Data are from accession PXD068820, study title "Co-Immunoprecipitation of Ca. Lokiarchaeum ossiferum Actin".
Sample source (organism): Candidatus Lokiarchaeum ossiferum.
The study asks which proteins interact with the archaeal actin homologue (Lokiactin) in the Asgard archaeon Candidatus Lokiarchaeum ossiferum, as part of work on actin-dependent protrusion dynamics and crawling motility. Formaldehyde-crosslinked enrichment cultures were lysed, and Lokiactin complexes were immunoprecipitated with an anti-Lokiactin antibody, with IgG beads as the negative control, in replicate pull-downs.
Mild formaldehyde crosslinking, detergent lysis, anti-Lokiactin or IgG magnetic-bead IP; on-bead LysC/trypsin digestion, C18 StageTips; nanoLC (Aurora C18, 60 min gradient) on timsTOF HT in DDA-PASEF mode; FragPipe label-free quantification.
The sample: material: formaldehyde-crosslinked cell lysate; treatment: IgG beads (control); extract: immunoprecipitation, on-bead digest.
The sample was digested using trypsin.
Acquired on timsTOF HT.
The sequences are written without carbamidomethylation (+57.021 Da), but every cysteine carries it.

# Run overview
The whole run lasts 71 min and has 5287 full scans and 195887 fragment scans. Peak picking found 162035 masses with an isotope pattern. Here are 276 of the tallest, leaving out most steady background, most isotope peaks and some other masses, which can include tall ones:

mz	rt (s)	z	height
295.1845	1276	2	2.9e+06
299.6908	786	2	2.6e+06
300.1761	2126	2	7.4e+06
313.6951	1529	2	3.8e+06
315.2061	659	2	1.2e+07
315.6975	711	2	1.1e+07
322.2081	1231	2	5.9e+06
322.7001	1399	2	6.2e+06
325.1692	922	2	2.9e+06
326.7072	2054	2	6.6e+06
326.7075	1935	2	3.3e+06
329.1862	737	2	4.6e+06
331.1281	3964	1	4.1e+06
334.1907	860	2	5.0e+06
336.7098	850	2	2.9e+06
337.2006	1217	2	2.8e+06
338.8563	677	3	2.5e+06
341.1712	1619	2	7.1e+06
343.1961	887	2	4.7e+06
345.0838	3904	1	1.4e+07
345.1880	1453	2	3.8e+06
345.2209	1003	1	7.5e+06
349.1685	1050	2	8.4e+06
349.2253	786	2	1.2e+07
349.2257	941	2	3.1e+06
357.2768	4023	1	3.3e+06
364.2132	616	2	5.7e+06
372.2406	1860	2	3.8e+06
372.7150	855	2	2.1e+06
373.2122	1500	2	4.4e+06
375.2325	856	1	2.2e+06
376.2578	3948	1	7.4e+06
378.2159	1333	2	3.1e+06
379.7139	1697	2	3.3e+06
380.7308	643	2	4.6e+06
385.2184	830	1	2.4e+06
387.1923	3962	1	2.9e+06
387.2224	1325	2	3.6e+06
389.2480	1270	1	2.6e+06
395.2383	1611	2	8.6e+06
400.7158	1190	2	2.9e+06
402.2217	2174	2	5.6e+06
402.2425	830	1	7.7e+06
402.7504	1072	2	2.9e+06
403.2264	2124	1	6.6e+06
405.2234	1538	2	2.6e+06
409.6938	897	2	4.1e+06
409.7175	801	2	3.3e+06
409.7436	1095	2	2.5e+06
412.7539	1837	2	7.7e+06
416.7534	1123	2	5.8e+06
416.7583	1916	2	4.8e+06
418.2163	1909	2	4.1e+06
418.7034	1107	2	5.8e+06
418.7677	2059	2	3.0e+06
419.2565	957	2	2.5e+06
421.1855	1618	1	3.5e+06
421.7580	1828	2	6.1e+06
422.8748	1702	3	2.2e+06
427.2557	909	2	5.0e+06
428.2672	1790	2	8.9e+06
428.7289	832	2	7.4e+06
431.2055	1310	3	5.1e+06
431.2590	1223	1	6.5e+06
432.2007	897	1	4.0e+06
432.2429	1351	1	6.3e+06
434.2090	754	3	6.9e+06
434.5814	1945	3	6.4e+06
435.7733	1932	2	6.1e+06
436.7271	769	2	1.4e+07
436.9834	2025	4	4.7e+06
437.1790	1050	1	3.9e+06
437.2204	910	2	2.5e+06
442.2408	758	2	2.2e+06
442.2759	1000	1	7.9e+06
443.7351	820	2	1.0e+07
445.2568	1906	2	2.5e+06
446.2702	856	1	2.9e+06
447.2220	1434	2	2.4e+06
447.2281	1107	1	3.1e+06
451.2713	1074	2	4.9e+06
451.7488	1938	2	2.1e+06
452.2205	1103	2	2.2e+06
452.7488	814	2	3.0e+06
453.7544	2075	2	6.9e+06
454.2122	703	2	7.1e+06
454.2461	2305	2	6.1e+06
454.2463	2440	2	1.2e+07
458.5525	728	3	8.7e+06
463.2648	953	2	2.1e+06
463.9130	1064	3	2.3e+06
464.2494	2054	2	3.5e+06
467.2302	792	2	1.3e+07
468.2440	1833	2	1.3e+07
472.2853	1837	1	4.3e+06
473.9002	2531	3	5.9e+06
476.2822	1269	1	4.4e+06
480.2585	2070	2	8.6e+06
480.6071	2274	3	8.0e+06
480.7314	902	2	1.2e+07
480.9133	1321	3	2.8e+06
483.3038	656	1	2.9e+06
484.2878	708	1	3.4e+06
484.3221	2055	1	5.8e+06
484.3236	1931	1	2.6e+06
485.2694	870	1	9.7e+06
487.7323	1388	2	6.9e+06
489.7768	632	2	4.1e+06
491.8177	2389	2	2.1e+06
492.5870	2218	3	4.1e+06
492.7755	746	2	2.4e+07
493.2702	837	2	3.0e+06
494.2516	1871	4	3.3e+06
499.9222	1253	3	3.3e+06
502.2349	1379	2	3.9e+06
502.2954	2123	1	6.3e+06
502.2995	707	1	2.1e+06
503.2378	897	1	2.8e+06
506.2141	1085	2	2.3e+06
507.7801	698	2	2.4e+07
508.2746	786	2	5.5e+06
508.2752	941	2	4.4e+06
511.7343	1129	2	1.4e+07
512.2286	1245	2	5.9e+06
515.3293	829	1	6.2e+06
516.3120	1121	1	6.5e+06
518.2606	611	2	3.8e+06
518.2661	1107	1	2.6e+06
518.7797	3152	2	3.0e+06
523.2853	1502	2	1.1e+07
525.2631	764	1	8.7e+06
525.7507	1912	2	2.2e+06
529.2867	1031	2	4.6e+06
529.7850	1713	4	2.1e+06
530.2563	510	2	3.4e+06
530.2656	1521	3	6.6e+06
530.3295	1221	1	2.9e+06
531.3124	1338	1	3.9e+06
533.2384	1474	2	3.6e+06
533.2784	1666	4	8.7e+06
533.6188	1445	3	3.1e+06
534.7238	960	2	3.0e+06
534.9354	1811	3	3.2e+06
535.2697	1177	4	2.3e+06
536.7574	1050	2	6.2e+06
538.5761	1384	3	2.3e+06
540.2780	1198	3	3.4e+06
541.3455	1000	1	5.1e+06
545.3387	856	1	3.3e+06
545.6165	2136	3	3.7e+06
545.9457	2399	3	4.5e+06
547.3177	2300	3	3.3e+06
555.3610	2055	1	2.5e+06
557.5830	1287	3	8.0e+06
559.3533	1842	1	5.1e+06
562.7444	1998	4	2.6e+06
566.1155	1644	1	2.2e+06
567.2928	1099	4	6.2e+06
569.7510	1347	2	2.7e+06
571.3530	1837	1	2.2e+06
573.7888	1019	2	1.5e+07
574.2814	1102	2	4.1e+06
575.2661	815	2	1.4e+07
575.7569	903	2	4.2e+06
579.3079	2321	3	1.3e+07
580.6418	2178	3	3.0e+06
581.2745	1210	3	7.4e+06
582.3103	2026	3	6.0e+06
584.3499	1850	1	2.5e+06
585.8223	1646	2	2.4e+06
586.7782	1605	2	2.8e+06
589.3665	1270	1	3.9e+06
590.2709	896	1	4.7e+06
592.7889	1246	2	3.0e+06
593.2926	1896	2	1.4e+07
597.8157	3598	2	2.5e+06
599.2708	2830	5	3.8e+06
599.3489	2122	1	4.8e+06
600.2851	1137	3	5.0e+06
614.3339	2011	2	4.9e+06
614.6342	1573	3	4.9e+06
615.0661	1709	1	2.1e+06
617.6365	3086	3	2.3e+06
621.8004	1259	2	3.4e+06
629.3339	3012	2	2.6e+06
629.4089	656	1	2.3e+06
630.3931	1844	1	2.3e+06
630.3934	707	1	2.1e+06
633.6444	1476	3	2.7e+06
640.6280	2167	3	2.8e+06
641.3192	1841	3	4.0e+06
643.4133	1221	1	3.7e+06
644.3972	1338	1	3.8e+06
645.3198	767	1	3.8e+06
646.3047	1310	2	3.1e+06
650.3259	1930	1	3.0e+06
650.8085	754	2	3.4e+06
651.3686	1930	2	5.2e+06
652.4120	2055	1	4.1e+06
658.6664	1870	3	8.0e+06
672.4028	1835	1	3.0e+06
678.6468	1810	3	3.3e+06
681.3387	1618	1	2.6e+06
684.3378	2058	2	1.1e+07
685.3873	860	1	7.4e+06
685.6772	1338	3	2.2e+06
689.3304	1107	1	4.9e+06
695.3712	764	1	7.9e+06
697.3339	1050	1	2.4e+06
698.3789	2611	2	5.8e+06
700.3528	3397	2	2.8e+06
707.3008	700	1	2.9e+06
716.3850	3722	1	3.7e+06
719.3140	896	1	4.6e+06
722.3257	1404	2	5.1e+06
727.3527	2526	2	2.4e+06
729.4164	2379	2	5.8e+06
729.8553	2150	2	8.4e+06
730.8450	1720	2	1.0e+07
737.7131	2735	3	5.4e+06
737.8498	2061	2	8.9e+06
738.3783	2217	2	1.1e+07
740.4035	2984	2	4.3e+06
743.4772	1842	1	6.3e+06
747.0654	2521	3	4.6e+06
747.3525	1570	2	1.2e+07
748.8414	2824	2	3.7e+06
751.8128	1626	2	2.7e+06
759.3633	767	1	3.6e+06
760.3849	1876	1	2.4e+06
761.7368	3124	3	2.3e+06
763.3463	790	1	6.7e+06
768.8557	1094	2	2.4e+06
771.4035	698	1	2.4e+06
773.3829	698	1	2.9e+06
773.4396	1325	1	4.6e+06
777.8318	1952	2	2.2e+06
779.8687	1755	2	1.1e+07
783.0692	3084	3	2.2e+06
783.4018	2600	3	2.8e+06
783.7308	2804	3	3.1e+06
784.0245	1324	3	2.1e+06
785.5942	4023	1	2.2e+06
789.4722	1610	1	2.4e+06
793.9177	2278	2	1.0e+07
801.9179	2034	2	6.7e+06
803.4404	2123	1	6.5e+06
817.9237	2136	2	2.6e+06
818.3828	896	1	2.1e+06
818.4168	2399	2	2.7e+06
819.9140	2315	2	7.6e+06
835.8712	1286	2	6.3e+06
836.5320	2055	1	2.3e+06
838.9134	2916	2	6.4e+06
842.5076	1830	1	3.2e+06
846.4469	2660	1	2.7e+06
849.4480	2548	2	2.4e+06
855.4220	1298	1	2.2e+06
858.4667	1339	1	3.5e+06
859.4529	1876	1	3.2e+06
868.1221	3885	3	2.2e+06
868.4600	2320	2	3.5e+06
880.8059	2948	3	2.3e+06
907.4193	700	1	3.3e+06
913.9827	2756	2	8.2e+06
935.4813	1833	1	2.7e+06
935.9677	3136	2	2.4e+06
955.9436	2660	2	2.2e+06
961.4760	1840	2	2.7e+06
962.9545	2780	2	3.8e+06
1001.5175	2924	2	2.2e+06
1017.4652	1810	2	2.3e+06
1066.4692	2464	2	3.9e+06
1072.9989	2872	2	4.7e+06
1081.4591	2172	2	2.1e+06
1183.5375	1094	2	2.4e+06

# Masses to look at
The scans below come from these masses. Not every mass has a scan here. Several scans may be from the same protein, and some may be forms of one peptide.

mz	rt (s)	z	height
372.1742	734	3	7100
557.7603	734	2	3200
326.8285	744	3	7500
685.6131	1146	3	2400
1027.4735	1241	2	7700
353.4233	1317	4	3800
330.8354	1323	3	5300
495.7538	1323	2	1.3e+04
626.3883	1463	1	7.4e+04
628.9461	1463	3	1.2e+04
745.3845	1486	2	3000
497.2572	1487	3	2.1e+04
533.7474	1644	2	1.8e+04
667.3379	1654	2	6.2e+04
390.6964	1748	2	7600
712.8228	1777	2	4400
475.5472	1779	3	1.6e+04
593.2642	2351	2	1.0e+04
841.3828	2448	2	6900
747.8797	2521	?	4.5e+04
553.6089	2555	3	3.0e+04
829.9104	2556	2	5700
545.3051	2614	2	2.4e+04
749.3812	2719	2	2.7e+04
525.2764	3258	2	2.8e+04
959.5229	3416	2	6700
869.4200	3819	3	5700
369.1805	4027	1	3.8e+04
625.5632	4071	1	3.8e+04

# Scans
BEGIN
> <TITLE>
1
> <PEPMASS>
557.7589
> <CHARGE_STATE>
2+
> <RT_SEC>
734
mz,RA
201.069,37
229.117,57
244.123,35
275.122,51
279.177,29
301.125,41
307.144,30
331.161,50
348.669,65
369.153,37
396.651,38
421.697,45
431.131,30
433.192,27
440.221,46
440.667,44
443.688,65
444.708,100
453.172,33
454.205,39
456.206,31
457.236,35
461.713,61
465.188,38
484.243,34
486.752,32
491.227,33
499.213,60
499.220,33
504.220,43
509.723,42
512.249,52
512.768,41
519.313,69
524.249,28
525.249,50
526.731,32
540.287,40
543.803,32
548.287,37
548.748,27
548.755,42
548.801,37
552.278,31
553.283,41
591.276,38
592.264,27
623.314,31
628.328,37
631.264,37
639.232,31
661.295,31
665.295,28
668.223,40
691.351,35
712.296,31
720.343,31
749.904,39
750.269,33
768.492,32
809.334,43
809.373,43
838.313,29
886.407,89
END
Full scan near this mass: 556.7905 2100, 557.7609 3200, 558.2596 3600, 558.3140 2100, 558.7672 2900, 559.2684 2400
Peak assignments: 307.14: y2 +CK, 454.21: y3 +F, 591.28: y4 +H, 886.41: y7 +TGH, 229.12: b2 +VE, 524.25: b5 +TGH, 661.30: b6 +H, 331.16: b6^2, 499.22: y8-18^2, 548.76: p-18^2
Leading candidate: VETGHHFCK
Conf.: very likely
Also possible: nothing close
Protein: CTCHY-type domain-containing protein (NEF87_002487, A0ABY6HRR0)

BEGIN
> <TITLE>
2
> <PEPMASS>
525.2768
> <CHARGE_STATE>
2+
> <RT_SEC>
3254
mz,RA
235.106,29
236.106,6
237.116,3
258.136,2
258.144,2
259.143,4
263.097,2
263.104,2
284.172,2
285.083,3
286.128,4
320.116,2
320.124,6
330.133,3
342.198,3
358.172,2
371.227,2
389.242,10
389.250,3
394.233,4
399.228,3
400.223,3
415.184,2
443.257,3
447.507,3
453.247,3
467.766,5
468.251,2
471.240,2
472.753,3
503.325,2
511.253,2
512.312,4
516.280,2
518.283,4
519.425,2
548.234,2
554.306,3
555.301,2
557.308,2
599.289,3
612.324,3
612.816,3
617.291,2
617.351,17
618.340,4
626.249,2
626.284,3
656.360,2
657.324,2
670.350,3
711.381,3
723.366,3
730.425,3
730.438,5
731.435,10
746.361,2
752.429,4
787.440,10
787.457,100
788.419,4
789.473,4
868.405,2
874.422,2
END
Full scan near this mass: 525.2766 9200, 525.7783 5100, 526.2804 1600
Peak assignments: 389.24: y3 +LEK, 617.35: y5 +DI, 730.44: y6 +L, 787.46: y7 +G, 394.23: y7^2, 467.77: y8^2 +F, 263.10: b2 +DF, 320.12: b3 +G, 548.23: b5 +LD, 258.14: y2-18, 371.23: y3-18, 235.11: a2, 516.28: p-18^2, 399.23: int. GLDI
Leading candidate: DFGLDILEK
Conf.: near certain
Also possible: nothing close
Protein: Glutamyl-tRNA(Gln) amidotransferase subunit E (gatE, A0ABY6HRA0)

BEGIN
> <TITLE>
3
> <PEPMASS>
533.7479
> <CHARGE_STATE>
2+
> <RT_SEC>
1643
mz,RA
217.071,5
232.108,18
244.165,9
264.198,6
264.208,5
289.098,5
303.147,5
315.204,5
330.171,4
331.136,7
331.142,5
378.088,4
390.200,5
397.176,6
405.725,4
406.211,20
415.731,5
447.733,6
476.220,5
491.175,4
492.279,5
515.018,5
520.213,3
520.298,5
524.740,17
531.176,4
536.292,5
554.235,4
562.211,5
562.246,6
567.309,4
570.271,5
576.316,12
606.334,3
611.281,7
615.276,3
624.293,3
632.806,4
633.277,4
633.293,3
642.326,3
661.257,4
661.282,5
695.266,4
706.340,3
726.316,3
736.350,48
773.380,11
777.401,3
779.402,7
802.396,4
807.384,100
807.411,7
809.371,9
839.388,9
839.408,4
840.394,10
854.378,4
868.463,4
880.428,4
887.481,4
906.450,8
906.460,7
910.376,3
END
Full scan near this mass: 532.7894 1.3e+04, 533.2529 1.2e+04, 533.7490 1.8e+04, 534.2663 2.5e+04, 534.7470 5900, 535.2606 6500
Peak assignments: 406.21: y3 +CVK, 576.32: y5 +GI, 736.35: y6 +C, 807.38: y7 +A, 906.45: y8 +V, 331.14: b3 +CVA, 491.18: b4 +C, 661.28: b6 +GI, 232.11: a2, 303.15: a3, 524.74: p-18^2, 289.10: int. ACG
Leading candidate: CVACGICVK
Conf.: near certain
Also possible: nothing close
Protein: Ferredoxin (NEF87_000082, A0ABY6HLN0)

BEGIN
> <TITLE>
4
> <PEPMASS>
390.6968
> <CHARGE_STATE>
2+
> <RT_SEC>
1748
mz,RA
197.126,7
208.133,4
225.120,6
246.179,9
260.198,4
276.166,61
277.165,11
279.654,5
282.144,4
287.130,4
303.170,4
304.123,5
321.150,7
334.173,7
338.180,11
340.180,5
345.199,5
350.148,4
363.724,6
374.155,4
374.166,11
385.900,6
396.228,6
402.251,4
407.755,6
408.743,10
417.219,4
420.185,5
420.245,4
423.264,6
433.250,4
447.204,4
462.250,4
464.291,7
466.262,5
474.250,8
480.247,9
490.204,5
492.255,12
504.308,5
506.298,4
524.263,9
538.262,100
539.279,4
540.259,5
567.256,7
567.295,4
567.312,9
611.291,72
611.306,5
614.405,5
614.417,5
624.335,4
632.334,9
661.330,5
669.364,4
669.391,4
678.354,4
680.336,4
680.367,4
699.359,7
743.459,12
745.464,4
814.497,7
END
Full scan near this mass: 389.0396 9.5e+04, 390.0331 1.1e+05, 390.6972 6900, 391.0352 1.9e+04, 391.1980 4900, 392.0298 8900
Peak assignments: none
Leading candidate: unassigned

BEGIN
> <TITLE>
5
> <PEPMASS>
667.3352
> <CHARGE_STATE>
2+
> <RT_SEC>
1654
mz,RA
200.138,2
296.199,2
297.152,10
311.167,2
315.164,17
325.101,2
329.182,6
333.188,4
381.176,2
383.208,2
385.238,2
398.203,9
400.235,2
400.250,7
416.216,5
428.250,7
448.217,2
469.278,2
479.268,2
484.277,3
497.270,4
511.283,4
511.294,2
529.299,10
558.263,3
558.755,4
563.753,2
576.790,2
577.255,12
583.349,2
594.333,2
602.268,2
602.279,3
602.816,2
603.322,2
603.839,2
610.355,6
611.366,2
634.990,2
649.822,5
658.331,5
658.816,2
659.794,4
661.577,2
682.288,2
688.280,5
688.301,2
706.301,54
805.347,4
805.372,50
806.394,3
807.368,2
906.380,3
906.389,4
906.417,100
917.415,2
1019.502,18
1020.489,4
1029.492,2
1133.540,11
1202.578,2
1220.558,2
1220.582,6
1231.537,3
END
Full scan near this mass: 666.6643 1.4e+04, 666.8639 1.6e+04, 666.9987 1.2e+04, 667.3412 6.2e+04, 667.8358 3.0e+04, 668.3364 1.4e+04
Peak assignments: 333.19: y3 +SAR, 448.22: y4 +D, 577.26: y5 +E, 706.30: y6 +E, 805.37: y7 +V, 906.42: y8 +T, 1019.50: y9 +I, 1133.54: y10 +N, 1220.58: y11 +S, 315.16: b3 +ISN, 428.25: b4 +I, 529.30: b5 +T, 688.28: y6-18, 558.26: y10-18^2, 558.76: y10-17^2, 1202.58: y11-18, 602.28: y11-17^2, 297.15: b3-18, 511.28: b5-18, 610.36: b6-18, 658.33: p-18^2, 658.82: p-17^2, 329.18: int. NIT, 416.22: int. SNIT
Leading candidate: ISNITVEEDSAR
Conf.: near certain
Also possible: nothing close
Protein: Glutamyl-tRNA(Gln) amidotransferase subunit E (gatE, A0ABY6HRA0)

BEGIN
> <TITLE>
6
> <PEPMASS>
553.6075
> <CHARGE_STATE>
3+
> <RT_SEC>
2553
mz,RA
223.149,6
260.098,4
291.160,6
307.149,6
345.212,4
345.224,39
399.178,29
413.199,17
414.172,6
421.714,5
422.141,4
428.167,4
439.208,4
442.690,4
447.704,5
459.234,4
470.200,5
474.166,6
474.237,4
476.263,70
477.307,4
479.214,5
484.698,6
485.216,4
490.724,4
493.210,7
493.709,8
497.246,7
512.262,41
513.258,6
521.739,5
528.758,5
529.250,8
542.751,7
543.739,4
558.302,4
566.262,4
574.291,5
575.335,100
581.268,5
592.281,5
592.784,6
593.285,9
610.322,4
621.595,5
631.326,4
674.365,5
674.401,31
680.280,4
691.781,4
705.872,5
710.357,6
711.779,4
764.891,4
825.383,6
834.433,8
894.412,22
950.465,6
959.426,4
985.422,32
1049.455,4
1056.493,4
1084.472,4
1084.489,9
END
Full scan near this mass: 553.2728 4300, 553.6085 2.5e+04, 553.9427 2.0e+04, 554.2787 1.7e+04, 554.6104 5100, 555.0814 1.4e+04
Peak assignments: 345.22: y3 +GIR, 476.26: y4 +M, 575.34: y5 +V, 674.40: y6 +V, 834.43: y7 +C, 574.29: y10^2 +PTD, 399.18: b3 +FNH, 512.26: b4 +I, 710.36: b6 +PT, 825.38: b7 +D, 413.20: b7^2, 985.42: b8 +C, 493.21: b8^2, 1084.49: b9 +V, 542.75: b9^2, 592.28: b10^2 +V, 459.23: y4-17, 558.30: y5-17, 484.70: b8-17^2, 1056.49: a9, 474.17: int. PTDC, 493.71: b8^2 iso1, 592.78: b10^2 iso1, 593.29: b10^2 iso2
Leading candidate: FNHIPTDCVVMGIR
Conf.: near certain
Also possible: nothing close
Protein: Glutamyl-tRNA(Gln) amidotransferase subunit E (gatE, A0ABY6HRA0)

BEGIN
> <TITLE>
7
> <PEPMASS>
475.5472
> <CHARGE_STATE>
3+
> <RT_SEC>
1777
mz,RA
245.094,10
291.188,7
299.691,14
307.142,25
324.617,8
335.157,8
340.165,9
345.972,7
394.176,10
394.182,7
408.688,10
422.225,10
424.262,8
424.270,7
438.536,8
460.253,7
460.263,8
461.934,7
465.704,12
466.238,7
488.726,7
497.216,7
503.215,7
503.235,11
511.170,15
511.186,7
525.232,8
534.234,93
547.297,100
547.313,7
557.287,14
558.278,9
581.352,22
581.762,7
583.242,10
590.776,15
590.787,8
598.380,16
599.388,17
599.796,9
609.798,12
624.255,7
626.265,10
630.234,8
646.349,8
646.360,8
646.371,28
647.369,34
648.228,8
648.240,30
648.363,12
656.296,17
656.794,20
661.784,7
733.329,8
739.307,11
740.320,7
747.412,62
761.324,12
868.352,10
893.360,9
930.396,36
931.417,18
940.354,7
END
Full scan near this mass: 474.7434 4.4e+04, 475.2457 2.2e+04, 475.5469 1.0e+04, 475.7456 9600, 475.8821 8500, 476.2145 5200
Peak assignments: 307.14: y2 +CK, 557.29: y4 +HI, 930.40: y7 +DEE, 465.70: y7^2, 534.23: y8^2 +H, 590.78: y9^2 +L, 656.30: y10^2 +M, 245.09: b2 +(ac)-AM, 739.31: b6, 868.35: b7 +E, 503.22: b8^2 +H, 335.16: y5-17^2, 525.23: y8-18^2, 581.76: y9-18^2, 340.17: b3-18, 497.22: int. MLHD, 656.79: y10^2 iso1
Leading candidate: (ac)-AMLHDEEHICK
Conf.: near certain
Also possible: nothing close
Protein: CTCHY-type domain-containing protein (NEF87_002487, A0ABY6HRR0)

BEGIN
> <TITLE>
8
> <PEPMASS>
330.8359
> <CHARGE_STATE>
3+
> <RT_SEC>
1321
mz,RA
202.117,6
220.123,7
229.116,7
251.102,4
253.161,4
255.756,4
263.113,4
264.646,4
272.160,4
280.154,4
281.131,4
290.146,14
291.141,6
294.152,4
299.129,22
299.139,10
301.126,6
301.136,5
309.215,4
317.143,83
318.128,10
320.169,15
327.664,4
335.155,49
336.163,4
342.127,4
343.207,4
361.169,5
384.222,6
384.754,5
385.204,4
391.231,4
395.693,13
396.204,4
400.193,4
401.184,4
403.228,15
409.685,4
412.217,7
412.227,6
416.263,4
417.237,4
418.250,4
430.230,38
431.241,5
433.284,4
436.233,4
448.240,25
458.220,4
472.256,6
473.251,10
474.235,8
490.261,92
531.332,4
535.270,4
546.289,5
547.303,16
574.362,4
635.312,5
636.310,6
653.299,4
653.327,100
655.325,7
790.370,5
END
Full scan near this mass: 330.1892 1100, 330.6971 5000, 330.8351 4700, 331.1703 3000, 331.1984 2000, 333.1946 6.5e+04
Peak assignments: 290.15: y2 +DR, 403.23: y3 +L, 202.12: y3^2, 490.26: y4 +S, 653.33: y5 +Y, 790.37: y6 +H, 395.69: y6^2, 472.26: y4-18, 635.31: y5-18, 636.31: y5-17, 436.23: y7-18^2, 320.17: b3-18
Leading candidate: TVHYSLDR
Conf.: near certain
Also possible: nothing close
Protein: Glutamyl-tRNA(Gln) amidotransferase subunit E (gatE, A0ABY6HRA0)

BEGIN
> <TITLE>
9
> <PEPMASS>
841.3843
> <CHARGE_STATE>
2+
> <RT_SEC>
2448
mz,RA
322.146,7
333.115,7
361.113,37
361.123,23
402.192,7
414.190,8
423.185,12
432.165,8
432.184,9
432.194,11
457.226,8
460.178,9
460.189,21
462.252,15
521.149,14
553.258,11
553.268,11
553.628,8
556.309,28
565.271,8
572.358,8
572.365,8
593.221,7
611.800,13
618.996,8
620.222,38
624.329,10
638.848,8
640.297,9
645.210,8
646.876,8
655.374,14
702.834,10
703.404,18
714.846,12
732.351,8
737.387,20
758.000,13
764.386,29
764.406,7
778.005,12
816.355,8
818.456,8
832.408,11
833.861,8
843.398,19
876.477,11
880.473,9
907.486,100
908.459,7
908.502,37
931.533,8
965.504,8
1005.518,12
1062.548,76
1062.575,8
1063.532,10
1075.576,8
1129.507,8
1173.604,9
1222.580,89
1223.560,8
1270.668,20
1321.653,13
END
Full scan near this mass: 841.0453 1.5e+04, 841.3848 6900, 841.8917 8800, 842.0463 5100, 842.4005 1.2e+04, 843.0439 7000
Peak assignments: 553.26: y4, 737.39: y6 +AI, 965.50: y8 +VE, 1062.55: y9 +P, 1222.58: y10 +C, 611.80: y10^2, 1321.65: y11 +V, 361.11: b3 +CAE, 460.19: b4 +V, 620.22: b5 +C, 816.36: b7 +PV, 1129.51: b10 +EAI, 432.19: a4
Leading candidate: CAEVCPVEAIYQDK
Conf.: very likely
Also possible: nothing close
Protein: Ferredoxin (NEF87_000082, A0ABY6HLN0)

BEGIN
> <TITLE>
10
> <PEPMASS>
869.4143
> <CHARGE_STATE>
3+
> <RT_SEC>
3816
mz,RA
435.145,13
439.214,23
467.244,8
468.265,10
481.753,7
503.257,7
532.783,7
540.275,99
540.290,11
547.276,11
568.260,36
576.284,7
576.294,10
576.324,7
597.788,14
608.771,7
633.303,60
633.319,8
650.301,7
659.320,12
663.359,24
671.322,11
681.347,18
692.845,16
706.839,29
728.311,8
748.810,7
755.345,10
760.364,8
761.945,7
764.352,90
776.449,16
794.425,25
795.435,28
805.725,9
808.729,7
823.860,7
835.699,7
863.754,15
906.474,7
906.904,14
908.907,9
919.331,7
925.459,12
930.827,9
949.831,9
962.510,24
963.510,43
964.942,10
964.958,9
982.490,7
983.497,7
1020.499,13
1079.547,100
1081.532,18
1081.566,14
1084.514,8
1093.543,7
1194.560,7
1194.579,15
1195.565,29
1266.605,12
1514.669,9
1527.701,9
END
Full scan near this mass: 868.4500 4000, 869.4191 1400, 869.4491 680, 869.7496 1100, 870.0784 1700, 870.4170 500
Peak assignments: 439.21: y3 +YEK, 568.26: y4 +E, 681.35: y5 +I, 794.43: y6 +L, 925.46: y7 +M, 982.49: y8 +G, 1079.55: y9 +P, 540.28: y9^2, 1194.58: y10 +D, 597.79: y10^2, 671.32: y11^2 +F, 467.24: b3 +YFR, 663.36: b5 +PV, 776.45: b6 +L, 962.51: b8 +GE, 481.75: b8^2, 1093.54: b9 +M, 547.28: b9^2, 633.30: b11^2 +GD, 706.84: b12^2 +F, 1527.70: b13 +D, 764.35: b13^2, 906.90: b16^2 +PGM, 1084.51: b19^2 +LIE, 755.35: b13-18^2, 863.75: p-17^3, 983.50: y8 iso1
Leading candidate: YFRPVLGEMGDFDPGMLIEYEK
Conf.: near certain
Also possible: nothing close
Protein: Glutamyl-tRNA(Gln) amidotransferase subunit E (gatE, A0ABY6HRA0)

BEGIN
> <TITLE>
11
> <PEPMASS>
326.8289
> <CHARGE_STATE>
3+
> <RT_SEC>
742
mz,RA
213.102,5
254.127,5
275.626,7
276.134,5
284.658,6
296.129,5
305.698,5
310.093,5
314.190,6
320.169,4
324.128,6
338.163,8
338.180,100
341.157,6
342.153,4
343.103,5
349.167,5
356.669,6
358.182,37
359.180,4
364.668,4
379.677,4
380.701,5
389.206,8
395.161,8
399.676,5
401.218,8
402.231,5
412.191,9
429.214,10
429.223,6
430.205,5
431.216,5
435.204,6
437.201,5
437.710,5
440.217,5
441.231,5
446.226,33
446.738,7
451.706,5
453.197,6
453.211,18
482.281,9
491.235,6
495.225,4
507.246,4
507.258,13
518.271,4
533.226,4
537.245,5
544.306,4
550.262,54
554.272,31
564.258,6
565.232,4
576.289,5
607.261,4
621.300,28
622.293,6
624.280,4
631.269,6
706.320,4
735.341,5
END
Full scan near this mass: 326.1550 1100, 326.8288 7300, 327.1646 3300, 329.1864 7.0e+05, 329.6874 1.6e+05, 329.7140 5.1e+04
Peak assignments: 338.18: y2 +YR, 453.21: y3 +D, 550.26: y4 +P, 621.30: y5 +A, 389.21: y6^2 +R, 446.23: y7^2 +N, 358.18: b3 +SNR, 429.22: b4 +A, 435.20: y3-18, 533.23: y4-17, 437.71: y7-17^2, 341.16: b3-17, 412.19: b4-17, 624.28: b6-17
Leading candidate: SNRAPDYR
Conf.: near certain
Also possible: nothing close
Protein: Glutamyl-tRNA(Gln) amidotransferase subunit E (gatE, A0ABY6HRA0)

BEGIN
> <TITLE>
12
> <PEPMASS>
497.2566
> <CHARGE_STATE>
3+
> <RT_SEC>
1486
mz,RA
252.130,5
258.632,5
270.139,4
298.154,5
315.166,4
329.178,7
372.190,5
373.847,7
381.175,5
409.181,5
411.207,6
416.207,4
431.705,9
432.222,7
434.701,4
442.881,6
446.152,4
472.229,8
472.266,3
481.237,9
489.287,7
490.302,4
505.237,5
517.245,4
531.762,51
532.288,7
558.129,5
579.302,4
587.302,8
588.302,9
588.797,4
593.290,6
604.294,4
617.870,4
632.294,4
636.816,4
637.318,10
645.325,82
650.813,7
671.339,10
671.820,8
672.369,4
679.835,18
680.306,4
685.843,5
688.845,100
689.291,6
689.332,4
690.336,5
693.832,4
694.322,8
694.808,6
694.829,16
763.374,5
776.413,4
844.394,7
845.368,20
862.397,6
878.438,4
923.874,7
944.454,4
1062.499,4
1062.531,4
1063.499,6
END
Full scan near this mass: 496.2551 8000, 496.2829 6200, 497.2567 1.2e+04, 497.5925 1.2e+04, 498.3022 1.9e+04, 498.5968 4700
Against scan 5, this peptide measures about 156.09 Da heavier. Recurring here: scan 5's b3. Shifted by that mass: scan 5's y3 to 489.29 (y4 here), y6 to 862.40 (y7 here), y8 to 1062.53 (y9 here).
Peak assignments: 489.29: y4, 862.40: y7 +EED, 431.71: y7^2, 481.24: y8^2 +V, 1062.53: y9 +T, 531.76: y9^2, 588.30: y10^2 +I, 645.33: y11^2 +N, 688.85: y12^2 +S, 315.17: b3 +ISN, 472.27: y4-17, 844.39: y7-18, 845.37: y7-17, 944.45: y8-17, 472.23: y8-18^2, 579.30: y10-18^2, 636.82: y11-17^2, 679.84: y12-18^2
Leading candidate: ISNITVEEDSARR
Conf.: near certain
Also possible: nothing close
Protein: Glutamyl-tRNA(Gln) amidotransferase subunit E (gatE, A0ABY6HRA0)

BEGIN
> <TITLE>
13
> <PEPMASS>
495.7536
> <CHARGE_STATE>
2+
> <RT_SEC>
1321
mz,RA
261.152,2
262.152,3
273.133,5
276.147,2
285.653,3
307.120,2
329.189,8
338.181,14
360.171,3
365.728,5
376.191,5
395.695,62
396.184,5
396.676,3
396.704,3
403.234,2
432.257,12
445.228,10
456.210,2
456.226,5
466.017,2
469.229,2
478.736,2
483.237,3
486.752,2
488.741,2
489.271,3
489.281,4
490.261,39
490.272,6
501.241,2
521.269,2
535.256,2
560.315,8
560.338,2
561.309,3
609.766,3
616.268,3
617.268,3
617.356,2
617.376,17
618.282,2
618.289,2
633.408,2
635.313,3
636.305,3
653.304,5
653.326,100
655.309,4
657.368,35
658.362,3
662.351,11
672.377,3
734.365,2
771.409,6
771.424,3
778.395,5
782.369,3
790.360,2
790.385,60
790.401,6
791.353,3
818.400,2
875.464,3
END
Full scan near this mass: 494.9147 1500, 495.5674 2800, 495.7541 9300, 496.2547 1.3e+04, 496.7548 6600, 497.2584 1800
Same neutral mass as scan 8, in a different charge state and at about the same time. Recurring here: that scan's y3, y4, y5, y6 and y6^2.
Peak assignments: 403.23: y3 +LDR, 490.26: y4 +S, 653.33: y5 +Y, 790.39: y6 +H, 395.70: y6^2, 445.23: y7^2 +V, 338.18: b3 +TVH, 501.24: b4 +Y, 635.31: y5-18, 636.31: y5-17, 483.24: b4-18, 486.75: p-18^2
Leading candidate: TVHYSLDR
Conf.: near certain
Also possible: nothing close
Protein: Glutamyl-tRNA(Gln) amidotransferase subunit E (gatE, A0ABY6HRA0)

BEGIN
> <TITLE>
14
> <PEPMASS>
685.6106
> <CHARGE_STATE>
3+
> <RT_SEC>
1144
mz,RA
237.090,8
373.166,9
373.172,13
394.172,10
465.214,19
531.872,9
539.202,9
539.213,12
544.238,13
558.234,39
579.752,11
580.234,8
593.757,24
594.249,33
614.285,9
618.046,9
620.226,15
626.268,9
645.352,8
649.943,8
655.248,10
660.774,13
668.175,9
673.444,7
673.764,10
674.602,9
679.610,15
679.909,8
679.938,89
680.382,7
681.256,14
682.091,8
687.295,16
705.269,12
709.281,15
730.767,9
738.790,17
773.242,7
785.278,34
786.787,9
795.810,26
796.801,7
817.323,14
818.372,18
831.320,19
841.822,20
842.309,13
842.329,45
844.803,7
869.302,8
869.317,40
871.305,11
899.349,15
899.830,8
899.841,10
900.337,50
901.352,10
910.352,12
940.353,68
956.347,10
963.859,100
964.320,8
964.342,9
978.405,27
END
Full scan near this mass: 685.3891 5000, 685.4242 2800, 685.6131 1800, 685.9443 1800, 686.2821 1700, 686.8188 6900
Peak assignments: 394.17: y3 +CSK, 465.21: y4 +A, 580.23: y5 +D, 709.28: y6 +E, 869.32: y7 +C, 940.35: y8 +A, 539.21: y9^2 +H, 705.27: y12^2 +TAC, 785.28: y13^2 +C, 841.82: y14^2 +L, 899.35: y15^2 +D, 963.86: y16^2 +E, 373.17: b3 +KED, 818.37: b7, 978.41: b8 +C, 558.23: b9^2 +H, 593.76: b10^2 +A, 673.76: b11^2 +C, 795.81: b13^2 +ED, 831.32: b14^2 +A, 786.79: b13-18^2, 679.61: p-18^3, 679.94: p-17^3
Leading candidate: KEDLCTACHACEDACSK
Conf.: near certain
Also possible: nothing close
Protein: Ferredoxin (NEF87_000082, A0ABY6HLN0)

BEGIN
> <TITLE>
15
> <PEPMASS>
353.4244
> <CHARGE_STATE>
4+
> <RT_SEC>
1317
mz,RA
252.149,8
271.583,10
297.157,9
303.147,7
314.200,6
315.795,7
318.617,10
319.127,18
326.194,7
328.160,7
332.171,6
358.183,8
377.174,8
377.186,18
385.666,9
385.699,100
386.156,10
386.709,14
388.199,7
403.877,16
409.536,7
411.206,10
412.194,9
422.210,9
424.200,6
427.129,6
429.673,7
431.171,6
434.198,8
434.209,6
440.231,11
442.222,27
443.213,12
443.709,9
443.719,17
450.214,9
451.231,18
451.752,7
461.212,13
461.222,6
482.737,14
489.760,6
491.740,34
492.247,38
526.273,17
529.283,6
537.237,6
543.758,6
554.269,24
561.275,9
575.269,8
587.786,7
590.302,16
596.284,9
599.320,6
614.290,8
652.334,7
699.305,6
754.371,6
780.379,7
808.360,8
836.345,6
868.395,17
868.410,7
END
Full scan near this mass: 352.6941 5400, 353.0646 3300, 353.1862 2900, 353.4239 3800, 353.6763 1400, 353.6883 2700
Peak assignments: 451.23: y3 +FER, 385.70: y5^2 +YR, 443.21: y6^2 +D, 491.74: y7^2 +P, 328.16: y7^3, 403.88: y9^3 +RA, 358.18: b3 +SNR, 526.27: b5 +AP, 554.27: b9^2, 434.20: y3-17, 590.30: y4-17, 377.19: y5-17^2, 868.40: y6-17, 434.21: y6-18^2, 482.74: y7-18^2, 411.21: b4-18, 412.19: b4-17, 596.28: int. YRFE, 808.36: int. PDYRFE
Leading candidate: SNRAPDYRFER
Conf.: near certain
Also possible: nothing close
Protein: Glutamyl-tRNA(Gln) amidotransferase subunit E (gatE, A0ABY6HRA0)

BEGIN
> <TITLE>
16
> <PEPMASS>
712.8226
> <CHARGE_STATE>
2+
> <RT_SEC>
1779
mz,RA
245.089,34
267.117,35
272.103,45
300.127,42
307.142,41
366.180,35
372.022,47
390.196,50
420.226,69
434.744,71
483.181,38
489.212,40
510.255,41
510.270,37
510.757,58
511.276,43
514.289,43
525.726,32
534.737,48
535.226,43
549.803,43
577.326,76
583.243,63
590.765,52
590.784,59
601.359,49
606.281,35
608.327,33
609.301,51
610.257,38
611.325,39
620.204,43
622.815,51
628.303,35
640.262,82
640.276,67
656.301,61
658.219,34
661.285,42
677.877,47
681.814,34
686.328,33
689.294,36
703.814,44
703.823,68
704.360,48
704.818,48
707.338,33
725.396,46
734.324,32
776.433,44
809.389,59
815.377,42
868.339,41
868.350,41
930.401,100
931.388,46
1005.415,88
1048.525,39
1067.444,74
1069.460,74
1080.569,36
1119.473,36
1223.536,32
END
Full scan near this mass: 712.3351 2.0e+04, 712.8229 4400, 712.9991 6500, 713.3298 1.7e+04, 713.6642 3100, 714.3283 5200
The same neutral mass as scan 7, in a different charge state and at about the same time. Shared peaks include scan 7's b7, y2, y7, y9^2 and y10^2.
Peak assignments: 307.14: y2 +CK, 420.23: y3 +I, 686.33: y5 +EH, 815.38: y6 +E, 930.40: y7 +D, 1067.44: y8 +H, 590.78: y9^2 +L, 656.30: y10^2 +M, 610.26: b5, 868.35: b7 +EE, 1005.42: b8 +H, 525.73: y8-17^2, 703.81: p-18^2, 366.18: int. LHD
Leading candidate: (ac)-AMLHDEEHICK
Conf.: near certain
Also possible: nothing close
Protein: CTCHY-type domain-containing protein (NEF87_002487, A0ABY6HRR0)

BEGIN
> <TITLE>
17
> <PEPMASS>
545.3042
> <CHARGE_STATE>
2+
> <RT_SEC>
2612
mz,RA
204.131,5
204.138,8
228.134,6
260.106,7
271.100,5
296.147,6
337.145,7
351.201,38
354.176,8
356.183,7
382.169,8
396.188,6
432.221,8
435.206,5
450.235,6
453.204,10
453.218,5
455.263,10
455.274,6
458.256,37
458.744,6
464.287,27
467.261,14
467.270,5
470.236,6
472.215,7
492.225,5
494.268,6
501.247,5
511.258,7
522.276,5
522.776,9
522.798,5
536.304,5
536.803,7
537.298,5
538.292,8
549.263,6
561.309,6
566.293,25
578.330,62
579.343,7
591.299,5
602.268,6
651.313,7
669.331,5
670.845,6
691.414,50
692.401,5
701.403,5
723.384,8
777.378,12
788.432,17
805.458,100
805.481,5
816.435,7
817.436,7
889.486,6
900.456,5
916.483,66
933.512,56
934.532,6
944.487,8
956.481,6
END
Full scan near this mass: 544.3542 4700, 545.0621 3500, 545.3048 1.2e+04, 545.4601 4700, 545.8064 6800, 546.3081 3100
Peak assignments: 351.20: y3 +FGK, 464.29: y4 +L, 578.33: y5 +N, 691.41: y6 +L, 805.46: y7 +N, 933.51: y8 +Q, 467.26: y8^2, 561.31: y5-17, 788.43: y7-17, 916.48: y8-17, 458.74: y8-17^2, 382.17: b4-17, 494.27: b5-18, 536.30: p-18^2, 228.13: int. VQ, 432.22: int. NLFG, 455.26: int. VQNL, 470.24: int. QNLN, 536.80: p-18^2 iso1
Leading candidate: GVQNLNLFGK
Conf.: near certain
Also possible: nothing close
Protein: Glutamyl-tRNA(Gln) amidotransferase subunit E (gatE, A0ABY6HRA0)

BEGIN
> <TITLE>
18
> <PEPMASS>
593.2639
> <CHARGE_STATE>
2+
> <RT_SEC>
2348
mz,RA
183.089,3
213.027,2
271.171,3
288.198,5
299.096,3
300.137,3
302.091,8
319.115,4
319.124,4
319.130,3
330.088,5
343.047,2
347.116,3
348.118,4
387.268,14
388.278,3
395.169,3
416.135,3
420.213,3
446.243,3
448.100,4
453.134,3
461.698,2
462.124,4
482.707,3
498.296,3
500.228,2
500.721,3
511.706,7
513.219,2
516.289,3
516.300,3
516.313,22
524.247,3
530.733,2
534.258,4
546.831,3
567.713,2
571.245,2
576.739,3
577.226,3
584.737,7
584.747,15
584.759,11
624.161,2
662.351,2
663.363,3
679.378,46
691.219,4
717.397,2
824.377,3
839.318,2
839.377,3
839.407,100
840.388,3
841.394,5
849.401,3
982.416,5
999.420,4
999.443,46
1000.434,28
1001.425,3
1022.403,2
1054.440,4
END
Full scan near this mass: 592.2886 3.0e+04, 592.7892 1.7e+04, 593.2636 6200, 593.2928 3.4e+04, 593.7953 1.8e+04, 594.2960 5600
Peak assignments: 288.20: y2 +LR, 387.27: y3 +V, 516.31: y4 +E, 679.38: y5 +Y, 839.41: y6 +C, 420.21: y6^2, 999.44: y7 +C, 500.23: y7^2, 347.12: b2 +WC, 498.30: y4-18, 662.35: y5-17, 982.42: y7-17, 319.12: a2, 584.75: p-17^2
Leading candidate: WCCYEVLR
Conf.: near certain
Also possible: nothing close
Protein: Glutamyl-tRNA(Gln) amidotransferase subunit E (gatE, A0ABY6HRA0)

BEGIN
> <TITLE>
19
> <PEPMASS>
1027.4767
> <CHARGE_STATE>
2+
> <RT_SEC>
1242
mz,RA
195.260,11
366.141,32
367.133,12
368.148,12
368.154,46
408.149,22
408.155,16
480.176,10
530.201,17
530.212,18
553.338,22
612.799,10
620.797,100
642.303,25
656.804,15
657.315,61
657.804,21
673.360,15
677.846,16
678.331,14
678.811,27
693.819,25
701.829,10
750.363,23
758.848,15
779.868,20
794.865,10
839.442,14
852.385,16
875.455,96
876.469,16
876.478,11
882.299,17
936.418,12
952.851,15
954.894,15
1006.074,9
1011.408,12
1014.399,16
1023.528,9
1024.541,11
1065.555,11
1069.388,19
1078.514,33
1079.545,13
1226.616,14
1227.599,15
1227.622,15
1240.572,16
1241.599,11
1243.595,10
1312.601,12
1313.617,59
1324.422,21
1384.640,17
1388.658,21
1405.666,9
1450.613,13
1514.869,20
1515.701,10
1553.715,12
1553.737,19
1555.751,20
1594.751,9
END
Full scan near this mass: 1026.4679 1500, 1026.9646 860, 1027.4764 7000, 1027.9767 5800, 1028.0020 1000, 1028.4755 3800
Peak assignments: none
Leading candidate: no reliable match

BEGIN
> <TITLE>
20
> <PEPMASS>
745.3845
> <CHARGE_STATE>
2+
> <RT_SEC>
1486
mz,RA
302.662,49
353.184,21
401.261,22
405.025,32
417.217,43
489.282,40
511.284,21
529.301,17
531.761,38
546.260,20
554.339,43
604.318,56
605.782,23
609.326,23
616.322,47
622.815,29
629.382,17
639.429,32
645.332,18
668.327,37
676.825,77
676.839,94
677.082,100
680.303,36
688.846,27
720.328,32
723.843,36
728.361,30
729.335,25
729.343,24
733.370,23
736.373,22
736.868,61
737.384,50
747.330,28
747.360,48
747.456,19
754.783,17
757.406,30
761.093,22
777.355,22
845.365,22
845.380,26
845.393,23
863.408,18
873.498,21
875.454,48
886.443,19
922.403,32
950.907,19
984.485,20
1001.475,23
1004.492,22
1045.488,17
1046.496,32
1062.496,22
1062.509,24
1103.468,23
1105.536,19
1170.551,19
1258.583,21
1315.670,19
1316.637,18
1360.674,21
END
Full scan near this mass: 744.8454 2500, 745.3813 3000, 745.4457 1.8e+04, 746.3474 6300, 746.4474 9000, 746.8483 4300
Same neutral mass as scan 12, at another charge and at about the same time. Recurring here: that scan's y4, y9, y9^2, y11^2 and y12^2.
Peak assignments: 489.28: y4, 604.32: y5 +D, 733.37: y6 +E, 1062.51: y9 +TVE, 531.76: y9^2, 645.33: y11^2 +NI, 688.85: y12^2 +S, 529.30: b5, 757.41: b7 +VE, 886.44: b8 +E, 1001.48: b9 +D, 1315.67: b12 +SAR, 845.38: y7-17, 1045.49: y9-17, 511.28: b5-18, 736.37: p-18^2, 736.87: p-17^2
Leading candidate: ISNITVEEDSARR
Conf.: near certain
Also possible: nothing close
Protein: Glutamyl-tRNA(Gln) amidotransferase subunit E (gatE, A0ABY6HRA0)

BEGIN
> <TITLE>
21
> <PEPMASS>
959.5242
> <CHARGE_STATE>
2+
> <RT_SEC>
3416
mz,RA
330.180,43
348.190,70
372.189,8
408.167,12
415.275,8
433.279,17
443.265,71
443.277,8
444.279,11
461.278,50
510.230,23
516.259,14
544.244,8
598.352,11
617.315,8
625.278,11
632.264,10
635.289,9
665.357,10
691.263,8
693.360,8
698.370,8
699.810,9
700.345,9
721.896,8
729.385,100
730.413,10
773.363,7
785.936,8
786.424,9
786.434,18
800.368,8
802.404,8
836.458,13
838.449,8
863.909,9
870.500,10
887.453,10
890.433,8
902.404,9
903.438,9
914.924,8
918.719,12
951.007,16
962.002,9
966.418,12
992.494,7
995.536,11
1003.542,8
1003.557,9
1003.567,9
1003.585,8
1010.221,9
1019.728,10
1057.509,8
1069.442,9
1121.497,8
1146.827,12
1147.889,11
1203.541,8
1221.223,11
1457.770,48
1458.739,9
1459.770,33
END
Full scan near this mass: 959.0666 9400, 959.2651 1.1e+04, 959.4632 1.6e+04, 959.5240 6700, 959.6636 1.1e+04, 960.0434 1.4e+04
Peak assignments: 665.36: y6, 1003.56: y9 +PLQ, 1457.77: y13, 729.39: y13^2, 785.94: y14^2 +I, 836.46: y15^2 +T, 348.19: b3 +VFT, 461.28: b4 +I, 786.43: b7 +PLD, 330.18: b3-18, 443.27: b4-18, 433.28: a4, 951.01: p-17^2
Leading candidate: VFTIPLDEPLQAQYGVK
Conf.: very likely
Also possible: nothing close
Protein: 50S ribosomal protein L24 (NEF87_003557, A0ABY6HY79)

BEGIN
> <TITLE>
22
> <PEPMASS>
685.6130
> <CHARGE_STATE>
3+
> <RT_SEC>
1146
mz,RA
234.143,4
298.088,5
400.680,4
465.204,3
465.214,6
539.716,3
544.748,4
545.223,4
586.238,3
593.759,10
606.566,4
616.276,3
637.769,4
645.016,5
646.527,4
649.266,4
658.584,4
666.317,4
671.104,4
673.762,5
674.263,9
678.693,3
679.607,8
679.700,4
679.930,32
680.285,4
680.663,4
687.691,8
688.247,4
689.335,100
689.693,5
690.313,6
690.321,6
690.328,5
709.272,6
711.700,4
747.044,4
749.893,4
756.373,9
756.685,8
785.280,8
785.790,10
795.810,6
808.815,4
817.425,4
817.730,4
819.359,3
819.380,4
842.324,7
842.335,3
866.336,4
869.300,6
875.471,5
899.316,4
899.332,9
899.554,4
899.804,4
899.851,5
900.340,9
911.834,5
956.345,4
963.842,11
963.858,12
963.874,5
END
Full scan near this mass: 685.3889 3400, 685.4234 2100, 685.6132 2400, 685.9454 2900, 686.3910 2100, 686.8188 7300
Same precursor as scan 14 and at about the same time. Shared peaks include scan 14's b11^2, b13^2, y4, y6, y7, y13^2, y15^2 and y16^2.
Peak assignments: 234.14: y2 +SK, 465.21: y4 +AC, 709.27: y6 +ED, 869.30: y7 +C, 785.28: y13^2, 899.33: y15^2 +DL, 963.86: y16^2 +E, 593.76: b10^2, 673.76: b11^2 +C, 795.81: b13^2 +ED, 400.68: b7-18^2, 679.61: p-18^3, 679.93: p-17^3
Leading candidate: KEDLCTACHACEDACSK
Conf.: very likely
Also possible: nothing close
Protein: Ferredoxin (NEF87_000082, A0ABY6HLN0)

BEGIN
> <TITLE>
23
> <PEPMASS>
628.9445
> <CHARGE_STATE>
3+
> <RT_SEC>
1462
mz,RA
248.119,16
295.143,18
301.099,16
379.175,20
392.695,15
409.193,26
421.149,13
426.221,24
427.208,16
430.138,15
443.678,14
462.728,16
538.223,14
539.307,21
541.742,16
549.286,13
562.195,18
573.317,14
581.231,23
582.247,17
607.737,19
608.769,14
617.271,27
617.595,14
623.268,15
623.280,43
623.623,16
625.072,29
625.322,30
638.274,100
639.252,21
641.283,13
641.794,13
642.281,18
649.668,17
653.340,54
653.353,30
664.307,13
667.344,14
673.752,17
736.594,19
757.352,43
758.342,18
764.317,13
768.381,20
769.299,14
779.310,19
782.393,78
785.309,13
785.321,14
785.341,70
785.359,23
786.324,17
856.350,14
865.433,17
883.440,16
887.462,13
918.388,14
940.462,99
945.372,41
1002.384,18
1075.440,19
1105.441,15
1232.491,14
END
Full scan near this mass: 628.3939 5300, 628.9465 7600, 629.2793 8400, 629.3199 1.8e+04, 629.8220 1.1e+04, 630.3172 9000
Peak assignments: 426.22: y3 +NHR, 539.31: y4 +I, 653.35: y5 +N, 782.39: y6 +E, 883.44: y7 +T, 940.46: y8 +G, 638.27: b5, 785.34: b6 +F, 945.37: b7 +C, 1002.38: b8 +G, 1232.49: b10 +TE, 409.19: y3-17, 865.43: y7-18, 541.74: y9-18^2, 856.35: y14-17^2, 607.74: b10-18^2, 757.35: a6, 623.27: p-17^3
Leading candidate: RYTCGFCGTENINHR
Conf.: near certain
Also possible: nothing close
Protein: CTCHY-type domain-containing protein (NEF87_002487, A0ABY6HRR0)

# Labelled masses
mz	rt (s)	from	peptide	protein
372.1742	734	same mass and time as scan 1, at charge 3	VETGHHFCK	CTCHY-type domain-containing protein (A0ABY6HRR0)
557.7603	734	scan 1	VETGHHFCK	CTCHY-type domain-containing protein (A0ABY6HRR0)
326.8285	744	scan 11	SNRAPDYR	gatE
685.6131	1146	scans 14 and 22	KEDLCTACHACEDACSK	Ferredoxin (A0ABY6HLN0)
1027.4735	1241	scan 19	no label	-
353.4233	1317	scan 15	SNRAPDYRFER	gatE
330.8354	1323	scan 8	TVHYSLDR	gatE
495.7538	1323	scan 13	TVHYSLDR	gatE
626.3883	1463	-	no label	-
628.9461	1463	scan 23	RYTCGFCGTENINHR	CTCHY-type domain-containing protein (A0ABY6HRR0)
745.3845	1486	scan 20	ISNITVEEDSARR	gatE
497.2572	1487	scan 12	ISNITVEEDSARR	gatE
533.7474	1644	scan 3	CVACGICVK	Ferredoxin (A0ABY6HLN0)
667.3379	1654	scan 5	ISNITVEEDSAR	gatE
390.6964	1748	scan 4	no label	-
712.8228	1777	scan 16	(ac)-AMLHDEEHICK	CTCHY-type domain-containing protein (A0ABY6HRR0)
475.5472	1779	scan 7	(ac)-AMLHDEEHICK	CTCHY-type domain-containing protein (A0ABY6HRR0)
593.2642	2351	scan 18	WCCYEVLR	gatE
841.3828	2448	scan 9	CAEVCPVEAIYQDK	Ferredoxin (A0ABY6HLN0)
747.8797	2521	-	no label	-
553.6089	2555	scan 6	FNHIPTDCVVMGIR	gatE
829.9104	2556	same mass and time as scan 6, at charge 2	FNHIPTDCVVMGIR	gatE
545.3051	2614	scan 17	GVQNLNLFGK	gatE
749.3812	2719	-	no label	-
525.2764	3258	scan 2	DFGLDILEK	gatE
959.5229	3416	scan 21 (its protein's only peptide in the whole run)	VFTIPLDEPLQAQYGVK	50S ribosomal protein L24 (A0ABY6HY79) (rests on one peptide)
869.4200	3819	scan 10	YFRPVLGEMGDFDPGMLIEYEK	gatE
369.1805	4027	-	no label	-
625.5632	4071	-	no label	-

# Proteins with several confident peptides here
- Scans 1, 7, 16 and 23: 3 peptides of CTCHY-type domain-containing protein (NEF87_002487, A0ABY6HRR0). These scans cover residues 2-12, 32-46 and 131-139 of its 170 residues.
- Scans 2, 5, 6, 8, 10, 11, 12, 13, 15, 17, 18 and 20: 10 peptides of Glutamyl-tRNA(Gln) amidotransferase subunit E (gatE, A0ABY6HRA0). These scans cover residues 43-75, 162-174, 183-190, 253-270, 302-315 and 332-340 of its 664 residues.
- Scans 3, 9, 14 and 22: 3 peptides of Ferredoxin (NEF87_000082, A0ABY6HLN0). These scans cover residues 7-23, 57-70 and 108-116 of its 128 residues.